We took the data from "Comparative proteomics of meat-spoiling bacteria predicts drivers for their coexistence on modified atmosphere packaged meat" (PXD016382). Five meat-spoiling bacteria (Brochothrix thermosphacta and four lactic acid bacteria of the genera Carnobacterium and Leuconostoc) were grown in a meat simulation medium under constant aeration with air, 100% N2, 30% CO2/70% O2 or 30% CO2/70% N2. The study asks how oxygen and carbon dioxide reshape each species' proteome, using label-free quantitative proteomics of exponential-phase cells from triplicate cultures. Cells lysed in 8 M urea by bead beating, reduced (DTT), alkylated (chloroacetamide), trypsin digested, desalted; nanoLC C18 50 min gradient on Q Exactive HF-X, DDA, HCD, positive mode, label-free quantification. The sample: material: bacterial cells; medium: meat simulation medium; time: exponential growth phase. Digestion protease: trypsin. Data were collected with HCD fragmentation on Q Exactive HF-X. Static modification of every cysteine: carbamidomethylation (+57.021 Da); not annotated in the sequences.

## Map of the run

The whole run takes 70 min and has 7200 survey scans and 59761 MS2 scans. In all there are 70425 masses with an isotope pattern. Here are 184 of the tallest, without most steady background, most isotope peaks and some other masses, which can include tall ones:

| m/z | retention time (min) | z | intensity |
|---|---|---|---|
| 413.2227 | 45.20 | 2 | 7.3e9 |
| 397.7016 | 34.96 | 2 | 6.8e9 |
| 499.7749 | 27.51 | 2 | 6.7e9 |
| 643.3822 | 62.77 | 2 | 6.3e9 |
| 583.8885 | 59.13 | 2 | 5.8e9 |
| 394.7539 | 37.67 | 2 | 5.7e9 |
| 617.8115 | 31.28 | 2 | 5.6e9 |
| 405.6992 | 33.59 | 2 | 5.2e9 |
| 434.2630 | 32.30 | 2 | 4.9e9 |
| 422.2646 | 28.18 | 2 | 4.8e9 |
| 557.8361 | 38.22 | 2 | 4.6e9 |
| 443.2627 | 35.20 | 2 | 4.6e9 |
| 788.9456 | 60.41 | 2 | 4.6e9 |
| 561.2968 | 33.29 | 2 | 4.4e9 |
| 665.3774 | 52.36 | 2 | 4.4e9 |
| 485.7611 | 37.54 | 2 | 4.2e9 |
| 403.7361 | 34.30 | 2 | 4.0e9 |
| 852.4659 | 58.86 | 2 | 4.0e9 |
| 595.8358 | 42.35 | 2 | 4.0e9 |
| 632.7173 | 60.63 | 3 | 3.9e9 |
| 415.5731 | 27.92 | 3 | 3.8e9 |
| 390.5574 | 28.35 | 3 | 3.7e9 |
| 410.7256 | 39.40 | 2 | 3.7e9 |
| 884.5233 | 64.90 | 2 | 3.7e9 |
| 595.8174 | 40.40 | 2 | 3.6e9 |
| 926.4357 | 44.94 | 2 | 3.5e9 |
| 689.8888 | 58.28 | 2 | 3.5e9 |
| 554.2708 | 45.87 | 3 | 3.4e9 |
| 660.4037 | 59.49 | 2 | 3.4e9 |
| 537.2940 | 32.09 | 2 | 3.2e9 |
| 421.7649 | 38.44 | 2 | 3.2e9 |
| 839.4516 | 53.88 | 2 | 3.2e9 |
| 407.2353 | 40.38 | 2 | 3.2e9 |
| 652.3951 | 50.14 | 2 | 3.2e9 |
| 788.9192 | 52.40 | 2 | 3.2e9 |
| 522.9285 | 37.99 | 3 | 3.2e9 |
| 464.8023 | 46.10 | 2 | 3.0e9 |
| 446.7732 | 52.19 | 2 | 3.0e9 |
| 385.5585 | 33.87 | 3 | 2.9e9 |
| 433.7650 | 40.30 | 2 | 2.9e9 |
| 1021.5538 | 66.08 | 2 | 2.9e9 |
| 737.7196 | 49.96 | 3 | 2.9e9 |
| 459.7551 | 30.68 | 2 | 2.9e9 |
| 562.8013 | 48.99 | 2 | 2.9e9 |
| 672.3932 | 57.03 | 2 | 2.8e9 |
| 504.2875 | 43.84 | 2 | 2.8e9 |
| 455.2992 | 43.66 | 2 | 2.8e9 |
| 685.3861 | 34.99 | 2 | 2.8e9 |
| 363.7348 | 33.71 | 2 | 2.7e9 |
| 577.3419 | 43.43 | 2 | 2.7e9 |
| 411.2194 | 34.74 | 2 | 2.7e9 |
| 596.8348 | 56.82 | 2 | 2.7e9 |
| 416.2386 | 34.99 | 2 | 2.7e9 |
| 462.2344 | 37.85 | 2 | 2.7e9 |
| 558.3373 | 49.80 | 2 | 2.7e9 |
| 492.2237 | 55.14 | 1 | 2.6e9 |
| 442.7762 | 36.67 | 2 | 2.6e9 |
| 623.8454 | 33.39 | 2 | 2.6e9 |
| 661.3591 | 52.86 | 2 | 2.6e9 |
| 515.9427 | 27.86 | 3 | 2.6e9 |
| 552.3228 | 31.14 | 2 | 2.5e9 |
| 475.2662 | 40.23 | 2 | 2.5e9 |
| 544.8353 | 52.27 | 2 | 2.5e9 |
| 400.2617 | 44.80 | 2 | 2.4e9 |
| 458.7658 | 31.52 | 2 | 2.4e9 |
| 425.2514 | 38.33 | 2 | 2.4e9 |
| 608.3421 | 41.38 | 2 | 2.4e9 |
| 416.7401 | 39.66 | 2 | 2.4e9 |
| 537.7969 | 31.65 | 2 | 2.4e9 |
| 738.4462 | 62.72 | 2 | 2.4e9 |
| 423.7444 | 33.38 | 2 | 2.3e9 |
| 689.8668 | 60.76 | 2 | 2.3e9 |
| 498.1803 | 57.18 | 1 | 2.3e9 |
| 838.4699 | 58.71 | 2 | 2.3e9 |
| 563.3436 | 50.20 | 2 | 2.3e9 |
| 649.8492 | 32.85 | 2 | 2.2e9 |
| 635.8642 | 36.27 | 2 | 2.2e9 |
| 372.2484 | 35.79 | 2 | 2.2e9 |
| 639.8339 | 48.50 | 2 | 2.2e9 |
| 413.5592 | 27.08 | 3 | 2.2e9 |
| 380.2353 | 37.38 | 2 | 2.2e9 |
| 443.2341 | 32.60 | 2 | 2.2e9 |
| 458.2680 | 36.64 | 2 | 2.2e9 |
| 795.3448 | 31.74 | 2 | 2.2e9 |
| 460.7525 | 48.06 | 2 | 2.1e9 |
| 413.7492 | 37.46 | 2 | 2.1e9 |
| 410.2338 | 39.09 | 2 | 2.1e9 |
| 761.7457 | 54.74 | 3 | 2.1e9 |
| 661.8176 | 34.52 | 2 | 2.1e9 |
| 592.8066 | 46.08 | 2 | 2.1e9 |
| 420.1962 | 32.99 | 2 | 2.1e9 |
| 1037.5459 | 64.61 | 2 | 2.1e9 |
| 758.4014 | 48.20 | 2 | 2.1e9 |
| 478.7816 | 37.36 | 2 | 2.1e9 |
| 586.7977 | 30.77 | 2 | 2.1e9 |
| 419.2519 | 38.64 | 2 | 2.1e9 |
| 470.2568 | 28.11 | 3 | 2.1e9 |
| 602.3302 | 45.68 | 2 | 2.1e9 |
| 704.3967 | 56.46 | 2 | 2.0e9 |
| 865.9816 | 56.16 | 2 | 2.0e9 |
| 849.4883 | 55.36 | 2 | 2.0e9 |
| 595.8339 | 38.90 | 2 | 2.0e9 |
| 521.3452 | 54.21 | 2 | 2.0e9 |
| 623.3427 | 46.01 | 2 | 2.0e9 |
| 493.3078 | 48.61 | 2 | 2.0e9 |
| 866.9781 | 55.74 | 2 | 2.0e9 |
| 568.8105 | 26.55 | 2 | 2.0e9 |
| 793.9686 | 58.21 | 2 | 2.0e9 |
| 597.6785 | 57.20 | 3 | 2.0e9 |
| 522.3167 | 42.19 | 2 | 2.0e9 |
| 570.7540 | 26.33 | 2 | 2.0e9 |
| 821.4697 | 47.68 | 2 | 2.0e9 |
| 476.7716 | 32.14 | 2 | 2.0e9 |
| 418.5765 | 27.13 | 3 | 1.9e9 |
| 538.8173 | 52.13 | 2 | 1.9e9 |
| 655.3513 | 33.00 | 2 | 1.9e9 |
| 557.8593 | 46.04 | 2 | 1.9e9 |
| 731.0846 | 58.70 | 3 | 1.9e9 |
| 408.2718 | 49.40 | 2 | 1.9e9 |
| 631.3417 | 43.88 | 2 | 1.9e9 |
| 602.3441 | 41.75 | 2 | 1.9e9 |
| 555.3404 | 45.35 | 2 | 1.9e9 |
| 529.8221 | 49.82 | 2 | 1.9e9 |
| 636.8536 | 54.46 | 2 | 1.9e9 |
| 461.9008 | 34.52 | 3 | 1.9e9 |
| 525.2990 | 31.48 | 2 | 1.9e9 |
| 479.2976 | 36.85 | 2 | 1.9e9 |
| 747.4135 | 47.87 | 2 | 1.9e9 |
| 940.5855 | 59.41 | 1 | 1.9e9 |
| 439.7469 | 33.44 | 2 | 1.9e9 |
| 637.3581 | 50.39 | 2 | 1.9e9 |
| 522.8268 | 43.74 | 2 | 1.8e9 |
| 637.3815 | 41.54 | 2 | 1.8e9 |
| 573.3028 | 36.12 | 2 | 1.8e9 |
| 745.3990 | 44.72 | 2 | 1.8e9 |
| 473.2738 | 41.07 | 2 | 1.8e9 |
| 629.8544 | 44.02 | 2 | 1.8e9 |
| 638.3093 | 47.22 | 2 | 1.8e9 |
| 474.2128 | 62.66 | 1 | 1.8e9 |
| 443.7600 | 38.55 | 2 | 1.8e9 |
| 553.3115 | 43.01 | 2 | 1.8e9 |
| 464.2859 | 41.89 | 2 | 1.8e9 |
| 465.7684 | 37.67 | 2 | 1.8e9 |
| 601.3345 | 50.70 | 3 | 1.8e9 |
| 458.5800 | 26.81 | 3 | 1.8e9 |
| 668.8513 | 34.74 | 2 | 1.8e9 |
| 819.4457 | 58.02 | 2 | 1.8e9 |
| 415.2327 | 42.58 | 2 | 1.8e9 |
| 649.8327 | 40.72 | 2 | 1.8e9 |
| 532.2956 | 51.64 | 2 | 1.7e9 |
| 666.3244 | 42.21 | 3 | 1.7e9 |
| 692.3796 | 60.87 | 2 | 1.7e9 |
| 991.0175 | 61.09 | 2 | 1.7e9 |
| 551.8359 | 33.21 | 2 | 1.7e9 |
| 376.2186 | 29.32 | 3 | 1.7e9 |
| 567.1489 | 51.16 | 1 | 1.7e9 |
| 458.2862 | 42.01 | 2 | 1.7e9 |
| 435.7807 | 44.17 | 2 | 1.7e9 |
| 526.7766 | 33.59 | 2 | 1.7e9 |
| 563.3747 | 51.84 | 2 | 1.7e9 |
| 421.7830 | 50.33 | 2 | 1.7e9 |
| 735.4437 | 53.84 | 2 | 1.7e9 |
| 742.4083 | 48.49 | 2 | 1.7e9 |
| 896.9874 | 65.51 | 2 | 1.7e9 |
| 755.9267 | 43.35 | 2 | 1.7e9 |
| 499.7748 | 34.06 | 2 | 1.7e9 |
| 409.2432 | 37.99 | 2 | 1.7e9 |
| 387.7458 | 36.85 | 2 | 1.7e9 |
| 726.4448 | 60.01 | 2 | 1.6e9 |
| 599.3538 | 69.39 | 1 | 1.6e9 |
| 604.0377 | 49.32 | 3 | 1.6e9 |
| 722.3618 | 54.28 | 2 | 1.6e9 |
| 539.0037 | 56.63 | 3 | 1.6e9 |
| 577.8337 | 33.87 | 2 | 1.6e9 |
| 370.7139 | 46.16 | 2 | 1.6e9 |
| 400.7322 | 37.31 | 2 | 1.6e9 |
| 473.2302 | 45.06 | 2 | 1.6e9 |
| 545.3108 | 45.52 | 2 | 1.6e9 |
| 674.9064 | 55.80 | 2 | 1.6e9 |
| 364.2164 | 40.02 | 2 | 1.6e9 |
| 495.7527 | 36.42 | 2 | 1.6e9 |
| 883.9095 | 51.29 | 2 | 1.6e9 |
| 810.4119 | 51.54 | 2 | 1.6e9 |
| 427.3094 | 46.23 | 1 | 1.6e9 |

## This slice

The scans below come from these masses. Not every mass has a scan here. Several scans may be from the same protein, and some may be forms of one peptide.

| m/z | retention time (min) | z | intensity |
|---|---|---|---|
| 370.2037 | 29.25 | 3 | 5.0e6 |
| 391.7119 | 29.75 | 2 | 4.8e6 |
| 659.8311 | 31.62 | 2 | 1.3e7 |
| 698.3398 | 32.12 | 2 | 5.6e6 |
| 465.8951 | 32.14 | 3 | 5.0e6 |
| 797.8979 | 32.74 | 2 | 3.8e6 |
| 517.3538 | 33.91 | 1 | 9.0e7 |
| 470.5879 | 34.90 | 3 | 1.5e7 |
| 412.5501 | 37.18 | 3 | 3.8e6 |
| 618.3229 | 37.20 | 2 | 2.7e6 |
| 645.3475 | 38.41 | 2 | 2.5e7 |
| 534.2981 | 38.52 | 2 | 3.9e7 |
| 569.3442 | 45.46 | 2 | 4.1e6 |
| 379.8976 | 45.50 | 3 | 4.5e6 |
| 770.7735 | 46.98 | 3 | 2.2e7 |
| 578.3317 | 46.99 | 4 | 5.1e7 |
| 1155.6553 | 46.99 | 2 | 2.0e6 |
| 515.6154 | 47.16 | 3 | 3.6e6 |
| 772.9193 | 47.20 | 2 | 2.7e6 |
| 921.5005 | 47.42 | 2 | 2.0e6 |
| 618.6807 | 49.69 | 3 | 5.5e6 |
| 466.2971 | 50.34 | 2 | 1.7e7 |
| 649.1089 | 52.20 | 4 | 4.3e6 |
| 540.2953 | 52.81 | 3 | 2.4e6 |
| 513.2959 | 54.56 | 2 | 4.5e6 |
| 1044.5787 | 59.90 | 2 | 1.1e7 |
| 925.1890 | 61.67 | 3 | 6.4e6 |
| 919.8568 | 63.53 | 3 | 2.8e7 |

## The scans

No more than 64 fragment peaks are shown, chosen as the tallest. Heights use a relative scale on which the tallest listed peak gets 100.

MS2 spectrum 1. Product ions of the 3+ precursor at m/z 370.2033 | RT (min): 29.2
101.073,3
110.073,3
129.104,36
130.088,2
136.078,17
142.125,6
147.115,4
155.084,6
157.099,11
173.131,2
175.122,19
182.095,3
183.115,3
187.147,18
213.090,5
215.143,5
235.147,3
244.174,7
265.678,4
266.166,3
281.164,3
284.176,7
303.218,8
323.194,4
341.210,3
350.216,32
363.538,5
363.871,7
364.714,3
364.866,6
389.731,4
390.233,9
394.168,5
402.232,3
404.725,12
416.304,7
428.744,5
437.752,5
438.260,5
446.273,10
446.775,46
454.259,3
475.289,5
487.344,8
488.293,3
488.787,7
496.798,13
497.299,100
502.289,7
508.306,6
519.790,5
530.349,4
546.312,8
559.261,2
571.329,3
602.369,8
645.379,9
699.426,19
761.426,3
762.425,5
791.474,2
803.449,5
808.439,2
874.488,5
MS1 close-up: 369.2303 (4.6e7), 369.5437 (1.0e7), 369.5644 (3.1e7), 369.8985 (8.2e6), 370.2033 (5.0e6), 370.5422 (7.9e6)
Interpreted peaks:
y1	175.122
y2	303.218
y3	416.304
y4	530.349
y4^2	265.678
prec-H2O^3	363.871
Match: STLEM[Oxidation]NIKR as its M+1 isotope, probability 35%
Source protein: Uncharacterized protein (CNY62_00960, A0A291BUT3), if the peptide is right

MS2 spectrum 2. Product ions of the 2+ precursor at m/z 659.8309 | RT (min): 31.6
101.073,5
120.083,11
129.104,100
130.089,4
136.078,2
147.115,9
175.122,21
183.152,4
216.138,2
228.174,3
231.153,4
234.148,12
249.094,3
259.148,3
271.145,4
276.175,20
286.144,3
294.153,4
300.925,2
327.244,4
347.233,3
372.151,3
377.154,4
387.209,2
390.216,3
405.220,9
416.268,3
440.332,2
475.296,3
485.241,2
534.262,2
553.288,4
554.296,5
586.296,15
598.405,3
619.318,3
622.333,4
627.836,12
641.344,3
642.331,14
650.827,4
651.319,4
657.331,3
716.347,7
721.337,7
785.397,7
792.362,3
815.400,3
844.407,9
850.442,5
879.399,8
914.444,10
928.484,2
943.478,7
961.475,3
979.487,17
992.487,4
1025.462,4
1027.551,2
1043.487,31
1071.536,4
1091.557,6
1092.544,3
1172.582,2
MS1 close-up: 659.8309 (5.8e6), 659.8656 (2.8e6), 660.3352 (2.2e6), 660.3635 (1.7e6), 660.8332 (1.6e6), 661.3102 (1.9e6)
Interpreted peaks:
y1	175.122
y5	622.333
y6	785.397
y7	914.444
y8	1043.487
y9^2	586.296
b2	276.175
b3	405.220
b4	534.262
y8-H2O	1025.462
b2-NH3	259.148
b3-H2O	387.209
prec-H2O^2	650.827
prec-NH3^2	651.319
F immonium	120.083
Y immonium	136.078
Match: FKEEYVAYNR, probability 90%
Source protein: Uncharacterized protein (CNY62_00960, A0A291BUT3)
Looks chimeric with: KVVISAPASGDM[Oxidation]K (2+), giving y1 147.115, b2 228.174, y2 294.153, b3 327.244, y8 792.362, y9 879.399, y10 992.487, y11 1091.557

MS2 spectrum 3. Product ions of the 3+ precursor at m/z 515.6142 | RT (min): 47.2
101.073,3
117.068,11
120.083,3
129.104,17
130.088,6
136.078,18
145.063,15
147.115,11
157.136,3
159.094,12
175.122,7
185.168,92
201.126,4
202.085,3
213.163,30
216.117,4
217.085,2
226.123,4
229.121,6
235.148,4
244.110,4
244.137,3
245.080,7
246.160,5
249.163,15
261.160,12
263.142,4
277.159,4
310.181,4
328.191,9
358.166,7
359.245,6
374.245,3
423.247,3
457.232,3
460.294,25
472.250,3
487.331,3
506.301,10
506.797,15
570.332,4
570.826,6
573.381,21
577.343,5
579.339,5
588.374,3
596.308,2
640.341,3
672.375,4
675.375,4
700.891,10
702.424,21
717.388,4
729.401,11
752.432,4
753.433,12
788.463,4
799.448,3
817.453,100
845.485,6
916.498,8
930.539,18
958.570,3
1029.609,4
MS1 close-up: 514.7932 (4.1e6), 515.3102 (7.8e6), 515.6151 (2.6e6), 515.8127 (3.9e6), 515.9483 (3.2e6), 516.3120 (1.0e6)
Interpreted peaks:
y1	147.115
y2	261.160
y3	374.245
y4	487.331
y6	717.388
y7	845.485
y7^2	423.247
y8	958.570
y9	1029.609
y10^2	579.339
y11^2	672.375
y12^2	700.891
y13^2	729.401
b2	145.063
b3	202.085
y1-H2O	129.104
y1-NH3	130.088
y9-H2O^2	506.301
y9-NH3^2	506.797
y10-H2O^2	570.332
y10-NH3^2	570.826
a2	117.068
internal IKDD	472.250
Q immonium	101.073
W immonium	159.094
Match: SGGWQAIKDDIINK, probability 99%
Source protein: beta-N-acetylhexosaminidase (CNY62_00435, A0A1D2LK72)
Looks chimeric with: VLDELTLAR (2+), giving y1 175.122, b2 213.163, y2 246.160, b3 328.191, y3 359.245, b4 457.232, y4 460.294, y5 573.381, y6 702.424, y7 817.453, y8 930.539

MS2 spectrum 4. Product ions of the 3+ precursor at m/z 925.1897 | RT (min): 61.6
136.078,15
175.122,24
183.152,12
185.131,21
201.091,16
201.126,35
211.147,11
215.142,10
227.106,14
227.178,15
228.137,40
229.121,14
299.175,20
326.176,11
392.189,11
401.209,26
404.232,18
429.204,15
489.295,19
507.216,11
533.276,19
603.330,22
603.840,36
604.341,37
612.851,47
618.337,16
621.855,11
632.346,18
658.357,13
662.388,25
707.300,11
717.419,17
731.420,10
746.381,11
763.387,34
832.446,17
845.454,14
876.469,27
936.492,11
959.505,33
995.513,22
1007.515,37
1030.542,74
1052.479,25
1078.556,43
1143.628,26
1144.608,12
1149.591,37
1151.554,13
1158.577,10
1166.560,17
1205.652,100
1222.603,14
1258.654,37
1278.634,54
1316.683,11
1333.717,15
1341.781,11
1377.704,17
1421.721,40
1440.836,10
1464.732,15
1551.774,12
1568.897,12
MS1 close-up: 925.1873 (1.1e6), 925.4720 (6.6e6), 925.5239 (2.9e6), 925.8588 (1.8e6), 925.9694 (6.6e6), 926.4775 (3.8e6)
Interpreted peaks:
y1	175.122
y7	717.419
y8	832.446
y9	995.513
y11	1205.652
y11^2	603.330
y12	1333.717
b2	215.142
b11^2	621.855
b12	1341.781
b13	1440.836
b14	1568.897
y12-NH3	1316.683
y12-H2O^2	658.357
b11-H2O^2	612.851
b12-H2O^2	662.388
internal GAV	228.137
internal GAVA	299.175
internal LYD	392.189
Y immonium	136.078
Match: ITLM[Oxidation]ARPQLTTVVQPLYDIGAVAMR, probability 90%
Source protein: Catabolite control protein A (ccpA, A0A1D2KYW2)

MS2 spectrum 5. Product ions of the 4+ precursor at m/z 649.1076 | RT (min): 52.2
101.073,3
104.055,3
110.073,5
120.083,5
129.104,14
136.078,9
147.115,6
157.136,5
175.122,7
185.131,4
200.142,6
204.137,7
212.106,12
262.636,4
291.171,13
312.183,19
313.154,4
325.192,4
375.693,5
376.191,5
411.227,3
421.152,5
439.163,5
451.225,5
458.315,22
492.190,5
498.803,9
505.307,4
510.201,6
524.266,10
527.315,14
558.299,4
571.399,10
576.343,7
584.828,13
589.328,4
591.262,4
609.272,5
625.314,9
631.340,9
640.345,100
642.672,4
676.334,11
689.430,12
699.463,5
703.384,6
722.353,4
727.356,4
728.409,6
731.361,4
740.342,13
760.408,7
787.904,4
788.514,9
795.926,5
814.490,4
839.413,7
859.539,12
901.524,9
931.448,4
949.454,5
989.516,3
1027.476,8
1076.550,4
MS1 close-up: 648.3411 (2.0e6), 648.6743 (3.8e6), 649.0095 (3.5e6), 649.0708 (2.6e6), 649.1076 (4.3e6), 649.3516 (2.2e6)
Interpreted peaks:
y1	175.122
y4	458.315
y5	571.399
y6	699.463
y7	814.490
y8	901.524
b2	200.142
b11^2	589.328
b13^2	703.384
b14^2	760.408
b15^2	795.926
b4-NH3	411.227
Q immonium	101.073
H immonium	110.073
Match: AKVETNAIHNVLDNATSDQLGLIR as its M+1 isotope, probability 99%
Source protein: DNA-directed DNA polymerase (dnaX, A0A2X0R161)

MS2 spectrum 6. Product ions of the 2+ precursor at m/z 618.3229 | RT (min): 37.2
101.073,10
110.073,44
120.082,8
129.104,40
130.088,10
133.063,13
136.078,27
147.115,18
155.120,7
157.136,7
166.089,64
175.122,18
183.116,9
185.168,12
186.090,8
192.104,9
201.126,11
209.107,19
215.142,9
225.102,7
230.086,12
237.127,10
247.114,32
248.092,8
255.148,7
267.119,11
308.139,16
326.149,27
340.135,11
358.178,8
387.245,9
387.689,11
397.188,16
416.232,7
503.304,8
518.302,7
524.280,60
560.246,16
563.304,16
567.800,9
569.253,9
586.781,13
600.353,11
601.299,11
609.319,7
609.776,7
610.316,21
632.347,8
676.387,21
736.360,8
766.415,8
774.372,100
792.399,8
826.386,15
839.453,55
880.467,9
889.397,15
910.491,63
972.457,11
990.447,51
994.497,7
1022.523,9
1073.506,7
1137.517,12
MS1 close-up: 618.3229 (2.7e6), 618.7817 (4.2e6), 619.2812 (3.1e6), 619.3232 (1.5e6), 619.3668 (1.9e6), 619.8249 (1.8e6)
Interpreted peaks:
y1	175.122
y4	416.232
y5	563.304
y6	676.387
y7	839.453
y8	910.491
y9^2	524.280
y10^2	567.800
b3	326.149
b4	397.188
y2-NH3	255.148
b3-H2O	308.139
prec-H2O^2	609.319
H immonium	110.073
F immonium	120.082
Y immonium	136.078
Match: TSHAYLFSGPR, probability 99%
Source protein: DNA-directed DNA polymerase (dnaX, A0A2X0R161)

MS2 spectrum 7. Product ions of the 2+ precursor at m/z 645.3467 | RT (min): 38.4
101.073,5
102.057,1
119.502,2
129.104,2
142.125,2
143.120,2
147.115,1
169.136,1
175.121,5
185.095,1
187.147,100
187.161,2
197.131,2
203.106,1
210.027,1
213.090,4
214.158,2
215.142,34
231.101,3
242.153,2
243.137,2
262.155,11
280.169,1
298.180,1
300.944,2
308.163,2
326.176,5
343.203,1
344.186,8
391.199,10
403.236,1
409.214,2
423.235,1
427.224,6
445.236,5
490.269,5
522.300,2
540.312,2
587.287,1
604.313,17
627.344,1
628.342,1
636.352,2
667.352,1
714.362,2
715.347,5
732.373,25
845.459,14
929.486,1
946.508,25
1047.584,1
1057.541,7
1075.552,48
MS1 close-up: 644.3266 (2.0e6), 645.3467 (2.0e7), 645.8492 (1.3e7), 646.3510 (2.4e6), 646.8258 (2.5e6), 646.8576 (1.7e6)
Interpreted peaks:
y1	175.121
y2	262.155
y3	391.199
y4	490.269
y5	604.313
y6	732.373
y7	845.459
y7^2	423.235
y8	946.508
y9	1075.552
b2	215.142
b3	344.186
b4	445.236
y5-NH3	587.287
y6-H2O	714.362
y6-NH3	715.347
y8-NH3	929.486
y9-H2O	1057.541
b2-H2O	197.131
b3-H2O	326.176
b4-H2O	427.224
b5-H2O	540.312
a2	187.147
internal ET-CO	203.106
internal ET-H2O	213.090
internal LQ-CO	214.158
internal ET	231.101
internal LQ	242.153
internal IE	243.137
internal TLQ	343.203
Q immonium	101.073
E immonium	102.057
Match: TIETLQNVESR, probability 99%
Source protein: Farnesyl diphosphate synthase (CNY62_09560, A0A1D2JWQ9)

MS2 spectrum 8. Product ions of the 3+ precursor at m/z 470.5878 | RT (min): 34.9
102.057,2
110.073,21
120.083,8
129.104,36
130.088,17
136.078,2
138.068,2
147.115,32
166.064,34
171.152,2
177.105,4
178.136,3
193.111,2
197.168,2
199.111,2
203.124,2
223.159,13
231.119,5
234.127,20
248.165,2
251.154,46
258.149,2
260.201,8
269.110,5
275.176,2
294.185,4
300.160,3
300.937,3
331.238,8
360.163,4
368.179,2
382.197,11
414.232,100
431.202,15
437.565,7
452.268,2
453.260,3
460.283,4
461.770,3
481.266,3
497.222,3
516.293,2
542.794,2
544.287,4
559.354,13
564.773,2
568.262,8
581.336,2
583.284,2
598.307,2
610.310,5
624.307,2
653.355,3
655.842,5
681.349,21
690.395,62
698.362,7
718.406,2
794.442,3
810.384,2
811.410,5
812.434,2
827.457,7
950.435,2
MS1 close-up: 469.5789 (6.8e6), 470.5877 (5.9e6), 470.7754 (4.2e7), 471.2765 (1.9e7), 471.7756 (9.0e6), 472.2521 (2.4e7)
Interpreted peaks:
y1	147.115
y2	248.165
y6	718.406
y9^2	542.794
y11^2	655.842
y11^3	437.565
y1-H2O	129.104
y1-NH3	130.088
y10-H2O^2	598.307
E immonium	102.057
H immonium	110.073
Match: VPETHQIEDITK, probability 90%
Source protein: beta-N-acetylhexosaminidase (CNY62_00435, A0A1D2LK72)
Looks chimeric with: IHMVEAIK (2+), giving b2 251.154, y2 260.201, y3 331.238, b3 382.197, y4 460.283, b4 481.266, y5 559.354, b5 610.310, b6 681.349, y6 690.395, y7 827.457

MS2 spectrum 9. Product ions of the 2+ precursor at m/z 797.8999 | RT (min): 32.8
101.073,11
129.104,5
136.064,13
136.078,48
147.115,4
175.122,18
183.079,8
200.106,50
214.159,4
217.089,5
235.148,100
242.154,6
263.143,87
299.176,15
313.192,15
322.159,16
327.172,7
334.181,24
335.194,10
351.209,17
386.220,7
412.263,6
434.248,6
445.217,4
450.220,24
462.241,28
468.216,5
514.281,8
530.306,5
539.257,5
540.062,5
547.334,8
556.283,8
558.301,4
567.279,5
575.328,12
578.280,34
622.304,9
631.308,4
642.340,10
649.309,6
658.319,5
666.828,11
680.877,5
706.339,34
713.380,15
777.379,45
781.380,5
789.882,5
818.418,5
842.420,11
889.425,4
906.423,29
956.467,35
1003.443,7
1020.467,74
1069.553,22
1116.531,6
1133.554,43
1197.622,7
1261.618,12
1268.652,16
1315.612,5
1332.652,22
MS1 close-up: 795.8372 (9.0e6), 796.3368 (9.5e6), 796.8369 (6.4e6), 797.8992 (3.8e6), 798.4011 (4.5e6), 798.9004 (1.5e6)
Interpreted peaks:
y1	175.122
y2	322.159
y3	450.220
y4	578.280
y5	706.339
y6	777.379
y7	906.423
y8	1020.467
y9	1133.554
y9^2	567.279
y10	1261.618
y10^2	631.308
y11	1332.652
y11^2	666.828
b2	263.143
b3	334.181
b4	462.241
b5	575.328
b7	818.418
y3-CH4SO	386.220
y4-CH4SO	514.281
y5-CH4SO	642.340
y6-CH4SO	713.380
y7-CH4SO	842.420
y8-CH4SO	956.467
y8-NH3	1003.443
y9-CH4SO	1069.553
y9-NH3	1116.531
y10-CH4SO	1197.622
y10-H2O^2	622.304
y11-CH4SO	1268.652
y11-NH3^2	658.319
b4-NH3	445.217
b5-NH3	558.301
a2	235.148
a4	434.248
a5	547.334
internal AQ	200.106
internal QL-CO	214.159
internal QL	242.154
internal VAQ	299.176
internal AQL	313.192
internal VAQL	412.263
Q immonium	101.073
Y immonium	136.078
Match: YVAQLNEAQQQM[Oxidation]R, probability 99%
Source protein: DNA-directed DNA polymerase (dnaX, A0A2X0R161)

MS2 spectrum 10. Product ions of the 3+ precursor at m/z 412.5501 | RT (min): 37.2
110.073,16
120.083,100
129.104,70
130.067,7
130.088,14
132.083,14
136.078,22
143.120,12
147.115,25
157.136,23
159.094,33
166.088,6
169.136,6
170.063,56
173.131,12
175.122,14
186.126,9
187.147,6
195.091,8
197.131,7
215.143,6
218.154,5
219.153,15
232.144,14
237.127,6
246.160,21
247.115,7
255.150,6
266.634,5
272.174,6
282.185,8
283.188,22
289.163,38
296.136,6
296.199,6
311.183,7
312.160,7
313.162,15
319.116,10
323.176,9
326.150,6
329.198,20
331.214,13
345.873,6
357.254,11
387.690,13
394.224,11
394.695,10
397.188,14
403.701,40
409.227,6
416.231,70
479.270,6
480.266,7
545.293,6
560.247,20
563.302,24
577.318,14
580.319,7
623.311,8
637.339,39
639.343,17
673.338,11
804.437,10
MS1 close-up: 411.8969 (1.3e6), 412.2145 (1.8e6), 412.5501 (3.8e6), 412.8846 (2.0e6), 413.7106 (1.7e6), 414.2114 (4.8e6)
The same neutral mass as scan 6, in a different charge state and at about the same time. The peaks in common include that scan's b3, b4, y1, y4 and y5.
Interpreted peaks:
y1	175.122
y2	272.174
y3	329.198
y4	416.231
y5	563.302
b3	326.150
b4	397.188
b5	560.247
b6	673.338
y2-NH3	255.150
y5-H2O	545.293
internal SHA	296.136
H immonium	110.073
F immonium	120.083
Y immonium	136.078
Match: TSHAYLFSGPR, probability 99%
Source protein: DNA-directed DNA polymerase (dnaX, A0A2X0R161)

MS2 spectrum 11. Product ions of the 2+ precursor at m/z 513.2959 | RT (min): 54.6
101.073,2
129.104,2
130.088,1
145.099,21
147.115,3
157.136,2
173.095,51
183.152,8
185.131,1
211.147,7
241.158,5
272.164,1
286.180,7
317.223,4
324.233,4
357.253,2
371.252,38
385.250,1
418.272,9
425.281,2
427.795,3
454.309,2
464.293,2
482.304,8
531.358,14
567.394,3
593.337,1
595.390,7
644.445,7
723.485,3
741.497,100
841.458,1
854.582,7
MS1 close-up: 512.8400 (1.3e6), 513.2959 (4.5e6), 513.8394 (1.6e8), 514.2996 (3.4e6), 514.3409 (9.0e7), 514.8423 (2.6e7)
Interpreted peaks:
y1	147.115
y5	593.337
y7	841.458
b2	185.131
b3	286.180
y1-H2O	129.104
y1-NH3	130.088
a2	157.136
Match: LATFGLFEK, probability 60%
Source protein: Farnesyl diphosphate synthase (CNY62_09560, A0A1D2JWQ9), if the peptide is right

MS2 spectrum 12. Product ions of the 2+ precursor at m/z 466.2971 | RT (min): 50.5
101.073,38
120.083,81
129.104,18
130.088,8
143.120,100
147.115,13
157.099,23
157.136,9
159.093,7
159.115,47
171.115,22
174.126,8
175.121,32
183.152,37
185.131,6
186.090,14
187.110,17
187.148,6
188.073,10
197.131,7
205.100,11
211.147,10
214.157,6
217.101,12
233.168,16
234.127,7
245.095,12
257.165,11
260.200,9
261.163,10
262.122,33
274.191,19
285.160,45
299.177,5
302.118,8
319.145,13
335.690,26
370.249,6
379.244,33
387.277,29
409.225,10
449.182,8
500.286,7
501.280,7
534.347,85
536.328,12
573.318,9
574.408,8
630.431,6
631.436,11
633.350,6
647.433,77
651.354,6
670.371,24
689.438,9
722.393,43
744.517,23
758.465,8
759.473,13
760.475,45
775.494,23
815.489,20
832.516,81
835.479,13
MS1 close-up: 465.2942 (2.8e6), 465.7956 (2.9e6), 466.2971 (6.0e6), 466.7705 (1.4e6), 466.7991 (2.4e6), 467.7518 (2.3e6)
Interpreted peaks:
y1	175.121
y2	274.191
y3	387.277
y4	534.347
y5	647.433
y6	775.494
y7	832.516
b2	157.099
b3	285.160
y3-NH3	370.249
y6-NH3	758.465
y7-NH3	815.489
a2	129.104
a3	257.165
internal GQ	186.090
internal LF-CO	233.168
internal LF	261.163
internal GQL	299.177
Q immonium	101.073
F immonium	120.083
Match: VGQLFLVR, probability 99%
Source protein: beta-N-acetylhexosaminidase (CNY62_00435, A0A1D2LK72)

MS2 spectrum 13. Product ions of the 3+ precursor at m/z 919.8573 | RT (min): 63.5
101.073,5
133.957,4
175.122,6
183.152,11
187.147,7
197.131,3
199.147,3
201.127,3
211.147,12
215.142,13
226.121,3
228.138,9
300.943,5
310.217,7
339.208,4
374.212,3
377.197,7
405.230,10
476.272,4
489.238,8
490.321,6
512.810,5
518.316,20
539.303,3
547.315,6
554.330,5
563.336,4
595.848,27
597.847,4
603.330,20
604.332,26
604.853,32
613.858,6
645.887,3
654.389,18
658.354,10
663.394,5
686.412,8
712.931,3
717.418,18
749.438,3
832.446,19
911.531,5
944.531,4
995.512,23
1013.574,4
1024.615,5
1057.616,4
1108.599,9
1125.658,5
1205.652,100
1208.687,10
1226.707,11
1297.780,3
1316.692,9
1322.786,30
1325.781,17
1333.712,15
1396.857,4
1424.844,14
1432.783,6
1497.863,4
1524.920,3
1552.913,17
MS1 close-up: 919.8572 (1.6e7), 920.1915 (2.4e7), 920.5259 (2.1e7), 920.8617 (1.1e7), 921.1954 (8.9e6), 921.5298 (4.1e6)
Against scan 4, the neutral mass is about 16.00 Da lighter. The peaks in common include that scan's b2, y1, y7, y8, y9, y11, y11^2 and y12. Shifted by that mass, divided by the ion's charge: scan 4's b11^2 to 613.858, b12 to 1325.781, b13 to 1424.844, b14 to 1552.913.
Interpreted peaks:
y1	175.122
y4	476.272
y5	547.315
y6	604.332
y7	717.418
y8	832.446
y9	995.512
y10	1108.599
y11	1205.652
y11^2	603.330
y12	1333.712
y13	1432.783
b2	215.142
b6	686.412
b8	911.531
b9	1024.615
b9^2	512.810
b10	1125.658
b10^2	563.336
b11	1226.707
b11^2	613.858
b12	1325.781
b12^2	663.394
b13	1424.844
b13^2	712.931
b14	1552.913
y12-NH3	1316.692
y12-H2O^2	658.354
b2-H2O	197.131
b3-H2O	310.217
b10-H2O^2	554.330
b11-H2O^2	604.853
b12-H2O^2	654.389
a2	187.147
a12	1297.780
a13	1396.857
a14	1524.920
internal PL-CO	183.152
internal VV	199.147
internal TV	201.127
internal PL	211.147
internal PQ	226.121
internal VQ	228.138
internal PQL	339.208
internal PLY	374.212
internal PLYD	489.238
Q immonium	101.073
Match: ITLMARPQLTTVVQPLYDIGAVAMR, probability 99%
Source protein: Catabolite control protein A (ccpA, A0A1D2KYW2)

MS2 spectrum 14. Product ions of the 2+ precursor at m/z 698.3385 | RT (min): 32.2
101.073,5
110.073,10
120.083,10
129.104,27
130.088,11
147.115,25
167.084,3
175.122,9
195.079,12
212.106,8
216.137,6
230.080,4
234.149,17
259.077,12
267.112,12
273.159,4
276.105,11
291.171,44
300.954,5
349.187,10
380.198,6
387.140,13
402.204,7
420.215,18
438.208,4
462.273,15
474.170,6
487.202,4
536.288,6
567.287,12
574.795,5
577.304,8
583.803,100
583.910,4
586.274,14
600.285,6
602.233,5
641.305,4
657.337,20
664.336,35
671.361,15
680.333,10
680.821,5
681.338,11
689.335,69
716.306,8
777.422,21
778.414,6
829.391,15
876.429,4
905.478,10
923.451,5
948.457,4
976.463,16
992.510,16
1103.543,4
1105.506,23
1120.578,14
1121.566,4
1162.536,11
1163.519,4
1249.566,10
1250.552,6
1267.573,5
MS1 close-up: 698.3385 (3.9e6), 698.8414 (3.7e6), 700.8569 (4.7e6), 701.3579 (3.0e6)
Interpreted peaks:
y1	175.122
y3	349.187
y4	462.273
y5	577.304
y6	664.336
y7	777.422
y8	905.478
y9	992.510
y10	1120.578
b2	276.105
y10-NH3	1103.543
b2-CH4SO	212.106
b2-NH3	259.077
b3-NH3	387.140
b4-NH3	474.170
b5-NH3	602.233
a1	101.073
prec-H2O^2	689.335
Match: QM[Oxidation]QSQISDLSSR, probability 99%
Source protein: DNA-directed DNA polymerase (dnaX, A0A2X0R161)
Looks chimeric with: NDSRNELFEGSK (2+), giving y1 147.115, b2 230.080, y2 234.149, y3 291.171, y4 420.215, y5 567.287, b6 716.306, b7 829.391, b8 976.463, b9 1105.506, b10 1162.536, b11 1249.566

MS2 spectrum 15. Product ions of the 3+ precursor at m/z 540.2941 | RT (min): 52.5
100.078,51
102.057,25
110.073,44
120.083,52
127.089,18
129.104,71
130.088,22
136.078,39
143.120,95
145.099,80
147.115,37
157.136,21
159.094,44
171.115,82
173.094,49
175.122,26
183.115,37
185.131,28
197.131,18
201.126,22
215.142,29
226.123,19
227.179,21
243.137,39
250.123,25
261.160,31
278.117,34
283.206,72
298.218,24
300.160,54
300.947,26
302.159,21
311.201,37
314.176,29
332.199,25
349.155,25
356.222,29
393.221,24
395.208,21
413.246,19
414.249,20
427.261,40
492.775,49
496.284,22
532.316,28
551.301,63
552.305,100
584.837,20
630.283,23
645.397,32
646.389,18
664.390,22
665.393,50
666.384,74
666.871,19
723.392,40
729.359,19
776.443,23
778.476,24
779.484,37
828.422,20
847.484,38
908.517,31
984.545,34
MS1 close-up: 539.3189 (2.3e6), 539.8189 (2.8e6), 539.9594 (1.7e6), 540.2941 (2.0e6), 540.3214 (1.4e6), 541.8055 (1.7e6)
Interpreted peaks:
y1	147.115
y2	261.160
y3	332.199
y5	532.316
y6	645.397
y7	776.443
y8	847.484
y9	984.545
y9^2	492.775
y11^2	584.837
y13^2	723.392
b2	173.094
y1-H2O	129.104
y1-NH3	130.088
a2	145.099
internal NYA	349.155
H immonium	110.073
Y immonium	136.078
Match: ATNYALHAMLSLANK as its M+1 isotope, probability 99%
Source protein: Rrf2 family transcriptional regulator (CNY62_03585, A0A1D2LJY5)

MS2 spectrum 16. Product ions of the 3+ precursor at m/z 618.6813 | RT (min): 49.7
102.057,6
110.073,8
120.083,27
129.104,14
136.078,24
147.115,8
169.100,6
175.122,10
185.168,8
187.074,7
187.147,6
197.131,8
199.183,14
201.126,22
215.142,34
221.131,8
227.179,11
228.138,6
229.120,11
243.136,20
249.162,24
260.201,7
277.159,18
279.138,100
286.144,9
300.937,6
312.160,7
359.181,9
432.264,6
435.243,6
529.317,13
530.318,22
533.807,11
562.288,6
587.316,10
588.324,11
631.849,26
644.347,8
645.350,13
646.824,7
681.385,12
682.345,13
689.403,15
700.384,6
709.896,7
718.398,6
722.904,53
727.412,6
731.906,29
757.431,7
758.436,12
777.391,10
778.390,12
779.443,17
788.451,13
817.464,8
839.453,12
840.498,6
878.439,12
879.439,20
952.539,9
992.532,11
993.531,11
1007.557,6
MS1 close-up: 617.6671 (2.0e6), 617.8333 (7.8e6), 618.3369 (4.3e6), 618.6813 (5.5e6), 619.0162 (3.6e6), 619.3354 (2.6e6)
Interpreted peaks:
y2	279.138
b2	227.179
b6	727.412
b7	840.498
b11^2	631.849
b12^2	681.385
b13^2	731.906
b14^2	788.451
b13-H2O^2	722.904
b14-H2O^2	779.443
a2	199.183
internal TSP	286.144
internal PHVT	435.243
E immonium	102.057
H immonium	110.073
Y immonium	136.078
Match: LLNKEEITSPHVTLPY, probability 85%
Source protein: Catabolite control protein A (ccpA, A0A1D2KYW2)

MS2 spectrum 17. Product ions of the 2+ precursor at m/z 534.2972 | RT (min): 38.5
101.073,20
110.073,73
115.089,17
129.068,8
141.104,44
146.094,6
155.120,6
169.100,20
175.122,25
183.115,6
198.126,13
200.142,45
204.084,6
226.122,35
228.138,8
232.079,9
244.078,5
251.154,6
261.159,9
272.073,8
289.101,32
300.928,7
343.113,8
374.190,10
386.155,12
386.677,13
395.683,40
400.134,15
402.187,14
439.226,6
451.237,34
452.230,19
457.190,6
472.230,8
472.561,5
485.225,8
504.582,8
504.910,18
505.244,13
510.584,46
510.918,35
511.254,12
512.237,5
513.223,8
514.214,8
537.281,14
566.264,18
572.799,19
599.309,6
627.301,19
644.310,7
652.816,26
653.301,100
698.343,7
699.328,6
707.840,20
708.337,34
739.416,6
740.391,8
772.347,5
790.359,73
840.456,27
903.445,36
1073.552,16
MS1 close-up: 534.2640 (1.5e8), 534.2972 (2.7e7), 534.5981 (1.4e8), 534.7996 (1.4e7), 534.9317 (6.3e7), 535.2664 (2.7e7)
Interpreted peaks: no assignments
Match: unassigned

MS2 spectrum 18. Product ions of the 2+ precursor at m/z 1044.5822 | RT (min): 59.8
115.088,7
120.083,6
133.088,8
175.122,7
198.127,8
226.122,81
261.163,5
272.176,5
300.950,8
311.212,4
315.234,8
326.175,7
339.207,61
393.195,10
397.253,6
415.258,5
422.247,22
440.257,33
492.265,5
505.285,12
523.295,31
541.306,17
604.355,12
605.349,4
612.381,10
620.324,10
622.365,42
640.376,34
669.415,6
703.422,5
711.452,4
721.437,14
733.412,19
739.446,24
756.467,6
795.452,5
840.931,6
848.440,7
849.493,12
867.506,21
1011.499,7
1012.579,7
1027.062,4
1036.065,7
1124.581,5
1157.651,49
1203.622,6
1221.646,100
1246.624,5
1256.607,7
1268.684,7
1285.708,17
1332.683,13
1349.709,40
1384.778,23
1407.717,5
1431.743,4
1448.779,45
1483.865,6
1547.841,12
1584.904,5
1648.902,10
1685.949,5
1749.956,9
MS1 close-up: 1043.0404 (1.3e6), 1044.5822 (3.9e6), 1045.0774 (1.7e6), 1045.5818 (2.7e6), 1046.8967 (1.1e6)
Interpreted peaks:
y1	175.122
y3	393.195
y4	492.265
y6	620.324
y7	733.412
y8	848.440
y9	1011.499
y11	1221.646
y12	1349.709
y13	1448.779
y14	1547.841
y15	1648.902
b2	226.122
b3	339.207
b4	440.257
b5	541.306
b6	640.376
b7	739.446
b8	867.506
y7-CH4SO	669.415
y11-CH4SO	1157.651
y12-CH4SO	1285.708
y12-NH3	1332.683
y13-CH4SO	1384.778
y13-NH3	1431.743
y15-CH4SO	1584.904
y16-CH4SO	1685.949
b4-H2O	422.247
b5-H2O	523.295
b6-H2O	622.365
b7-H2O	721.437
b8-H2O	849.493
b17-NH3	1749.956
a2	198.127
a3	311.212
a6	612.381
a7	711.452
prec-CH4SO^2	1012.579
prec-NH3^2	1036.065
internal LTTV	415.258
Match: PQLTTVVQPLYDIGAVAM[Oxidation]R, probability 99%
Source protein: Catabolite control protein A (ccpA, A0A1D2KYW2)

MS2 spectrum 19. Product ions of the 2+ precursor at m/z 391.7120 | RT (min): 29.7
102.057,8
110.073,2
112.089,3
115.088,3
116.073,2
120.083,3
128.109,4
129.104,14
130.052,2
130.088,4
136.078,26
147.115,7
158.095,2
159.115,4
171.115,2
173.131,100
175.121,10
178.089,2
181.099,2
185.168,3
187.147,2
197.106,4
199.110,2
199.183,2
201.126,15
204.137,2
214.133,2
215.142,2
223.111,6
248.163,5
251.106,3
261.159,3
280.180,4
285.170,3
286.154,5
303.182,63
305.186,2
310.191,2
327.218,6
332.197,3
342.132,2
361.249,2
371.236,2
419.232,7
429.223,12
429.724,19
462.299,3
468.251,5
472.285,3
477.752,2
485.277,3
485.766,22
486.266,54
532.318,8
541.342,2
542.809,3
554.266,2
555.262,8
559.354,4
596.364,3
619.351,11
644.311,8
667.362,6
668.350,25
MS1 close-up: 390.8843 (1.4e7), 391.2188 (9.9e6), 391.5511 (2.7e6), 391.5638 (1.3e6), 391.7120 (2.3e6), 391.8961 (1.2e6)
Interpreted peaks:
y1	147.115
y2	204.137
y3	261.159
y4	332.197
y5	419.232
y6	532.318
y7	619.351
b2	251.106
y1-H2O	129.104
y1-NH3	130.088
a2	223.111
Y immonium	136.078
Match: YSLSAGGK, probability 90%
Source protein: Farnesyl diphosphate synthase (CNY62_09560, A0A1D2JWQ9)
Looks chimeric with: KLENEPTLTK (3+), giving y2 248.163, y3 361.249, b3 371.236, y4 462.299, b4 485.277, y5 559.354

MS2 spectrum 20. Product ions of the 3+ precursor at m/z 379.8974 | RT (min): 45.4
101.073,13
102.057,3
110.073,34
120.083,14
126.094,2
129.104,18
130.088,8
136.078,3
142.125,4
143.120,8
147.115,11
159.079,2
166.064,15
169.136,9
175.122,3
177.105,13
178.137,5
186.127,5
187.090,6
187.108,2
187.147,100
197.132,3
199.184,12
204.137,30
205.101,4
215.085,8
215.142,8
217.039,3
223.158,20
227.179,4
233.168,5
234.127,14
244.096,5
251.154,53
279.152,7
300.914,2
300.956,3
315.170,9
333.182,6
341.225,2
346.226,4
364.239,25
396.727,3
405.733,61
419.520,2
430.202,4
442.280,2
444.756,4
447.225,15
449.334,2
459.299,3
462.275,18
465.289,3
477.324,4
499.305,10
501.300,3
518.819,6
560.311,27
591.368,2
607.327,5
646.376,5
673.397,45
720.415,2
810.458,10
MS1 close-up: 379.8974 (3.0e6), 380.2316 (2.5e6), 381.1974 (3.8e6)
Interpreted peaks:
y1	147.115
y2	204.137
y3	333.182
y4	447.225
y5	560.311
y6	673.397
y7	810.458
y7^2	405.733
y8^2	462.275
y9^2	518.819
b2	215.142
b4	465.289
y1-H2O	129.104
y1-NH3	130.088
y2-H2O	186.127
y2-NH3	187.108
y3-H2O	315.170
y4-NH3	430.202
y7-H2O^2	396.727
b2-H2O	197.132
a2	187.147
internal LL-CO	199.184
internal LH-CO	223.158
internal LL	227.179
internal NE	244.096
internal LH	251.154
internal LLN	341.225
internal LLH	364.239
internal LLHL	477.324
E immonium	102.057
H immonium	110.073
Match: TLLHLLNEGK, probability 99%
Source protein: DNA-directed DNA polymerase (dnaX, A0A2X0R161)

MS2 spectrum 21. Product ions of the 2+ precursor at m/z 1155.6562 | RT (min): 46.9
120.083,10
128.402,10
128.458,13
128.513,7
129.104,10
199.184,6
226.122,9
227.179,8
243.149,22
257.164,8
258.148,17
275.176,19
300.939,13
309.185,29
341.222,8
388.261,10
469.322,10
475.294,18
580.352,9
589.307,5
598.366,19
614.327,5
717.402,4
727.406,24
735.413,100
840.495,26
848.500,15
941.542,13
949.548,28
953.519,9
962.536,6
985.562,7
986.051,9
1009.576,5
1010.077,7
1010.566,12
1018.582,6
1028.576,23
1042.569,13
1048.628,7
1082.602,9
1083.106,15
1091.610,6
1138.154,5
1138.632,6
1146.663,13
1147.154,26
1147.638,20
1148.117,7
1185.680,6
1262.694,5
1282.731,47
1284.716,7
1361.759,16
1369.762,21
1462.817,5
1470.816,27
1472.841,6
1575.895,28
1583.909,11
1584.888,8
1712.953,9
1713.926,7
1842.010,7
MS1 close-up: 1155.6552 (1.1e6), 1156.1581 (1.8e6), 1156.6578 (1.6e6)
Compared with scan 16, this peptide measures about 456.28 Da heavier. The peaks in common include scan 16's b2, b6 and b7. Moved by the same mass: scan 16's y2 to 735.413 (y6 here).
Interpreted peaks:
y2	275.176
y3	388.261
y4	475.294
y6	735.413
y7	848.500
y8	949.548
y9	1048.628
y10	1185.680
y11	1282.731
y12	1369.762
y13	1470.816
y14	1583.909
y15	1712.953
y18^2	1042.569
b2	227.179
b3	341.222
b4	469.322
b5	598.366
b6	727.406
b7	840.495
b8	941.542
b9	1028.576
b11	1262.694
b12	1361.759
b13	1462.817
b14	1575.895
b19^2	1082.602
y1-H2O	129.104
y2-H2O	257.164
y2-NH3	258.148
y6-H2O	717.402
b5-H2O	580.352
b9-H2O	1010.566
b17-NH3^2	953.519
a2	199.184
internal NK	243.149
internal PYSIQ	589.307
b19^2 iso1	1083.106
Match: LLNKEEITSPHVTLPYSIQK, probability 99%
Source protein: Catabolite control protein A (ccpA, A0A1D2KYW2)

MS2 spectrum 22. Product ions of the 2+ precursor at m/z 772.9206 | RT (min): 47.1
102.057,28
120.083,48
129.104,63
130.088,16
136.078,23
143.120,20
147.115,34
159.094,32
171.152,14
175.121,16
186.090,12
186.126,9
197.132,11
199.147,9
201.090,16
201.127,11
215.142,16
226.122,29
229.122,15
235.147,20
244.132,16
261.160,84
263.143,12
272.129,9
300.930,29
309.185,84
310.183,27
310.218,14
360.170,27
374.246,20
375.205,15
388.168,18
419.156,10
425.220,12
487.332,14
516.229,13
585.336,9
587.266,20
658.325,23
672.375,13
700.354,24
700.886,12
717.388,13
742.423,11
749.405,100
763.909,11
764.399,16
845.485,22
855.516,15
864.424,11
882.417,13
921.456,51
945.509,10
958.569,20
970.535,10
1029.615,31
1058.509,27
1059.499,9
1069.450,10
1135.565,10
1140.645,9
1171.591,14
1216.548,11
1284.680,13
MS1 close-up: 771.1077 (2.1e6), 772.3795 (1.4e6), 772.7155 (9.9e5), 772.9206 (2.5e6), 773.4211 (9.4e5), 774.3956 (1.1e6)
Same neutral mass as scan 3, at another charge and at about the same time. Shared peaks include scan 3's y3, y4, y6, y7, y8, y9, y11^2 and y12^2.
Interpreted peaks:
y1	147.115
y2	261.160
y3	374.246
y4	487.332
y6	717.388
y7	845.485
y8	958.569
y9	1029.615
y11^2	672.375
y12^2	700.886
b4	388.168
b5	516.229
b6	587.266
b7	700.354
b10	1058.509
b11	1171.591
b12	1284.680
y1-H2O	129.104
y1-NH3	130.088
y2-NH3	244.132
y5-NH3	585.336
y10-NH3	1140.645
a4	360.170
prec-H2O^2	763.909
prec-NH3^2	764.399
W immonium	159.094
Match: SGGWQAIKDDIINK, probability 99%
Source protein: beta-N-acetylhexosaminidase (CNY62_00435, A0A1D2LK72)

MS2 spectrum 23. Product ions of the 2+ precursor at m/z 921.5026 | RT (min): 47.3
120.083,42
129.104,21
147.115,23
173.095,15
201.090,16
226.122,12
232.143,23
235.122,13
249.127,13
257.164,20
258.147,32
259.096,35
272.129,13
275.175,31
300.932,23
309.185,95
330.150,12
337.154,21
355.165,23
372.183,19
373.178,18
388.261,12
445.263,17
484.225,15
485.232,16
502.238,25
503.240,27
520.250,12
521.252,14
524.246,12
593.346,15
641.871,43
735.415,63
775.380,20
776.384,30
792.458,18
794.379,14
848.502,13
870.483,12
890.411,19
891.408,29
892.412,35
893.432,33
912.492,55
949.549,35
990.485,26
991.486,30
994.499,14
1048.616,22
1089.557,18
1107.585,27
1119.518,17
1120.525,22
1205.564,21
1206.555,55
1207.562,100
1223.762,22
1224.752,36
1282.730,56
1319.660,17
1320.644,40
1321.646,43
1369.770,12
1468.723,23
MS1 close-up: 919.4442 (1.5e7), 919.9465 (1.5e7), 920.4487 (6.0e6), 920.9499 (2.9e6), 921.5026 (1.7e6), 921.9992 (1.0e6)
Relative to scan 21, this peptide measures about 468.31 Da lighter. Shared peaks include scan 21's y2, y3, y6, y7, y8, y9, y11 and y12. Shifted by that mass: that scan's b6 to 259.096 (b2 here), b7 to 372.183 (b3 here), b11 to 794.379 (b7 here), b13 to 994.499 (b9 here), b14 to 1107.585 (b10 here).
Interpreted peaks:
y1	147.115
y2	275.175
y3	388.261
y6	735.415
y7	848.502
y8	949.549
y9	1048.616
y10^2	593.346
y11	1282.730
y11^2	641.871
y12	1369.770
y14^2	792.458
b2	259.096
b3	372.183
b7	794.379
b9	994.499
b10	1107.585
y1-H2O	129.104
y2-H2O	257.164
y2-NH3	258.147
prec-H2O^2	912.492
Match: EEITSPHVTLPYSIQK, probability 99%
Source protein: Catabolite control protein A (ccpA, A0A1D2KYW2)

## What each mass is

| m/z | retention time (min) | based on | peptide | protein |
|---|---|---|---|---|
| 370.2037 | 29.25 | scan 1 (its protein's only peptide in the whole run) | STLEM[Oxidation]NIKR as its M+1 isotope (only a guess) | Uncharacterized protein (A0A291BUT3), if the peptide is right (rests on one peptide) |
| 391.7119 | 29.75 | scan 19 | YSLSAGGK | Farnesyl diphosphate synthase (A0A1D2JWQ9) |
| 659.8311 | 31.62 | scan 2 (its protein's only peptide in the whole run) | FKEEYVAYNR | Uncharacterized protein (A0A291BUT3) (rests on one peptide) |
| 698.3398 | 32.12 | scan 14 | QM[Oxidation]QSQISDLSSR | dnaX |
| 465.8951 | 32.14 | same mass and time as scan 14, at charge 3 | QM[Oxidation]QSQISDLSSR | dnaX |
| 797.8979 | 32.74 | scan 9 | YVAQLNEAQQQM[Oxidation]R | dnaX |
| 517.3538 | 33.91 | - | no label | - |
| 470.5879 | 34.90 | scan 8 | VPETHQIEDITK | beta-N-acetylhexosaminidase (A0A1D2LK72) |
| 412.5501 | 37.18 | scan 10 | TSHAYLFSGPR | dnaX |
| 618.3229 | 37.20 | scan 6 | TSHAYLFSGPR | dnaX |
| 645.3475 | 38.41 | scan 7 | TIETLQNVESR | Farnesyl diphosphate synthase (A0A1D2JWQ9) |
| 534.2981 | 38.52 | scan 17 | no label | - |
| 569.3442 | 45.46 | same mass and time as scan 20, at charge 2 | TLLHLLNEGK | dnaX |
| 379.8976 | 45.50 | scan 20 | TLLHLLNEGK | dnaX |
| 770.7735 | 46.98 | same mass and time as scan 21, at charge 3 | LLNKEEITSPHVTLPYSIQK | ccpA |
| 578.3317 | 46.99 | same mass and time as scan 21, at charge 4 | LLNKEEITSPHVTLPYSIQK | ccpA |
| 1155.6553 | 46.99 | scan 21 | LLNKEEITSPHVTLPYSIQK | ccpA |
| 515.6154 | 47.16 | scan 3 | SGGWQAIKDDIINK | beta-N-acetylhexosaminidase (A0A1D2LK72) |
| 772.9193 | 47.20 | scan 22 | SGGWQAIKDDIINK | beta-N-acetylhexosaminidase (A0A1D2LK72) |
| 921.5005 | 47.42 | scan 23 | EEITSPHVTLPYSIQK | ccpA |
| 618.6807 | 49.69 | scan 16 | LLNKEEITSPHVTLPY | ccpA |
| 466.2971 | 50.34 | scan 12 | VGQLFLVR | beta-N-acetylhexosaminidase (A0A1D2LK72) |
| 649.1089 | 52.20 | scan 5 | AKVETNAIHNVLDNATSDQLGLIR as its M+1 isotope | dnaX |
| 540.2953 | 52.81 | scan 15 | ATNYALHAMLSLANK as its M+1 isotope | Rrf2 family transcriptional regulator (A0A1D2LJY5) |
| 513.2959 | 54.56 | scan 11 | LATFGLFEK (uncertain) | Farnesyl diphosphate synthase (A0A1D2JWQ9), if the peptide is right |
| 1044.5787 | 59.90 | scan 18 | PQLTTVVQPLYDIGAVAM[Oxidation]R | ccpA |
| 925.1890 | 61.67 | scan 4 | ITLM[Oxidation]ARPQLTTVVQPLYDIGAVAMR | ccpA |
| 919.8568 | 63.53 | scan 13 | ITLMARPQLTTVVQPLYDIGAVAMR | ccpA |

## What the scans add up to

- Scans 3, 8, 12 and 22: 3 peptides of beta-N-acetylhexosaminidase (CNY62_00435, A0A1D2LK72). These scans cover residues 75-94 and 164-177 of its 395 residues.
- Scans 4, 13, 16, 18, 21 and 23: 5 peptides of Catabolite control protein A (ccpA, A0A1D2KYW2). These scans cover residues 279-303 and 308-327 of its 332 residues.
- Scans 5, 6, 9, 10, 14 and 20: 5 peptides of DNA-directed DNA polymerase (dnaX, A0A2X0R161). These scans cover residues 38-48, 269-278, 331-343, 397-408 and 435-458 of its 595 residues.
- Scans 7 and 19: 2 peptides of Farnesyl diphosphate synthase (CNY62_09560, A0A1D2JWQ9). These scans cover residues 21-31 and 38-45 of its 293 residues. Scan 11 may belong here too.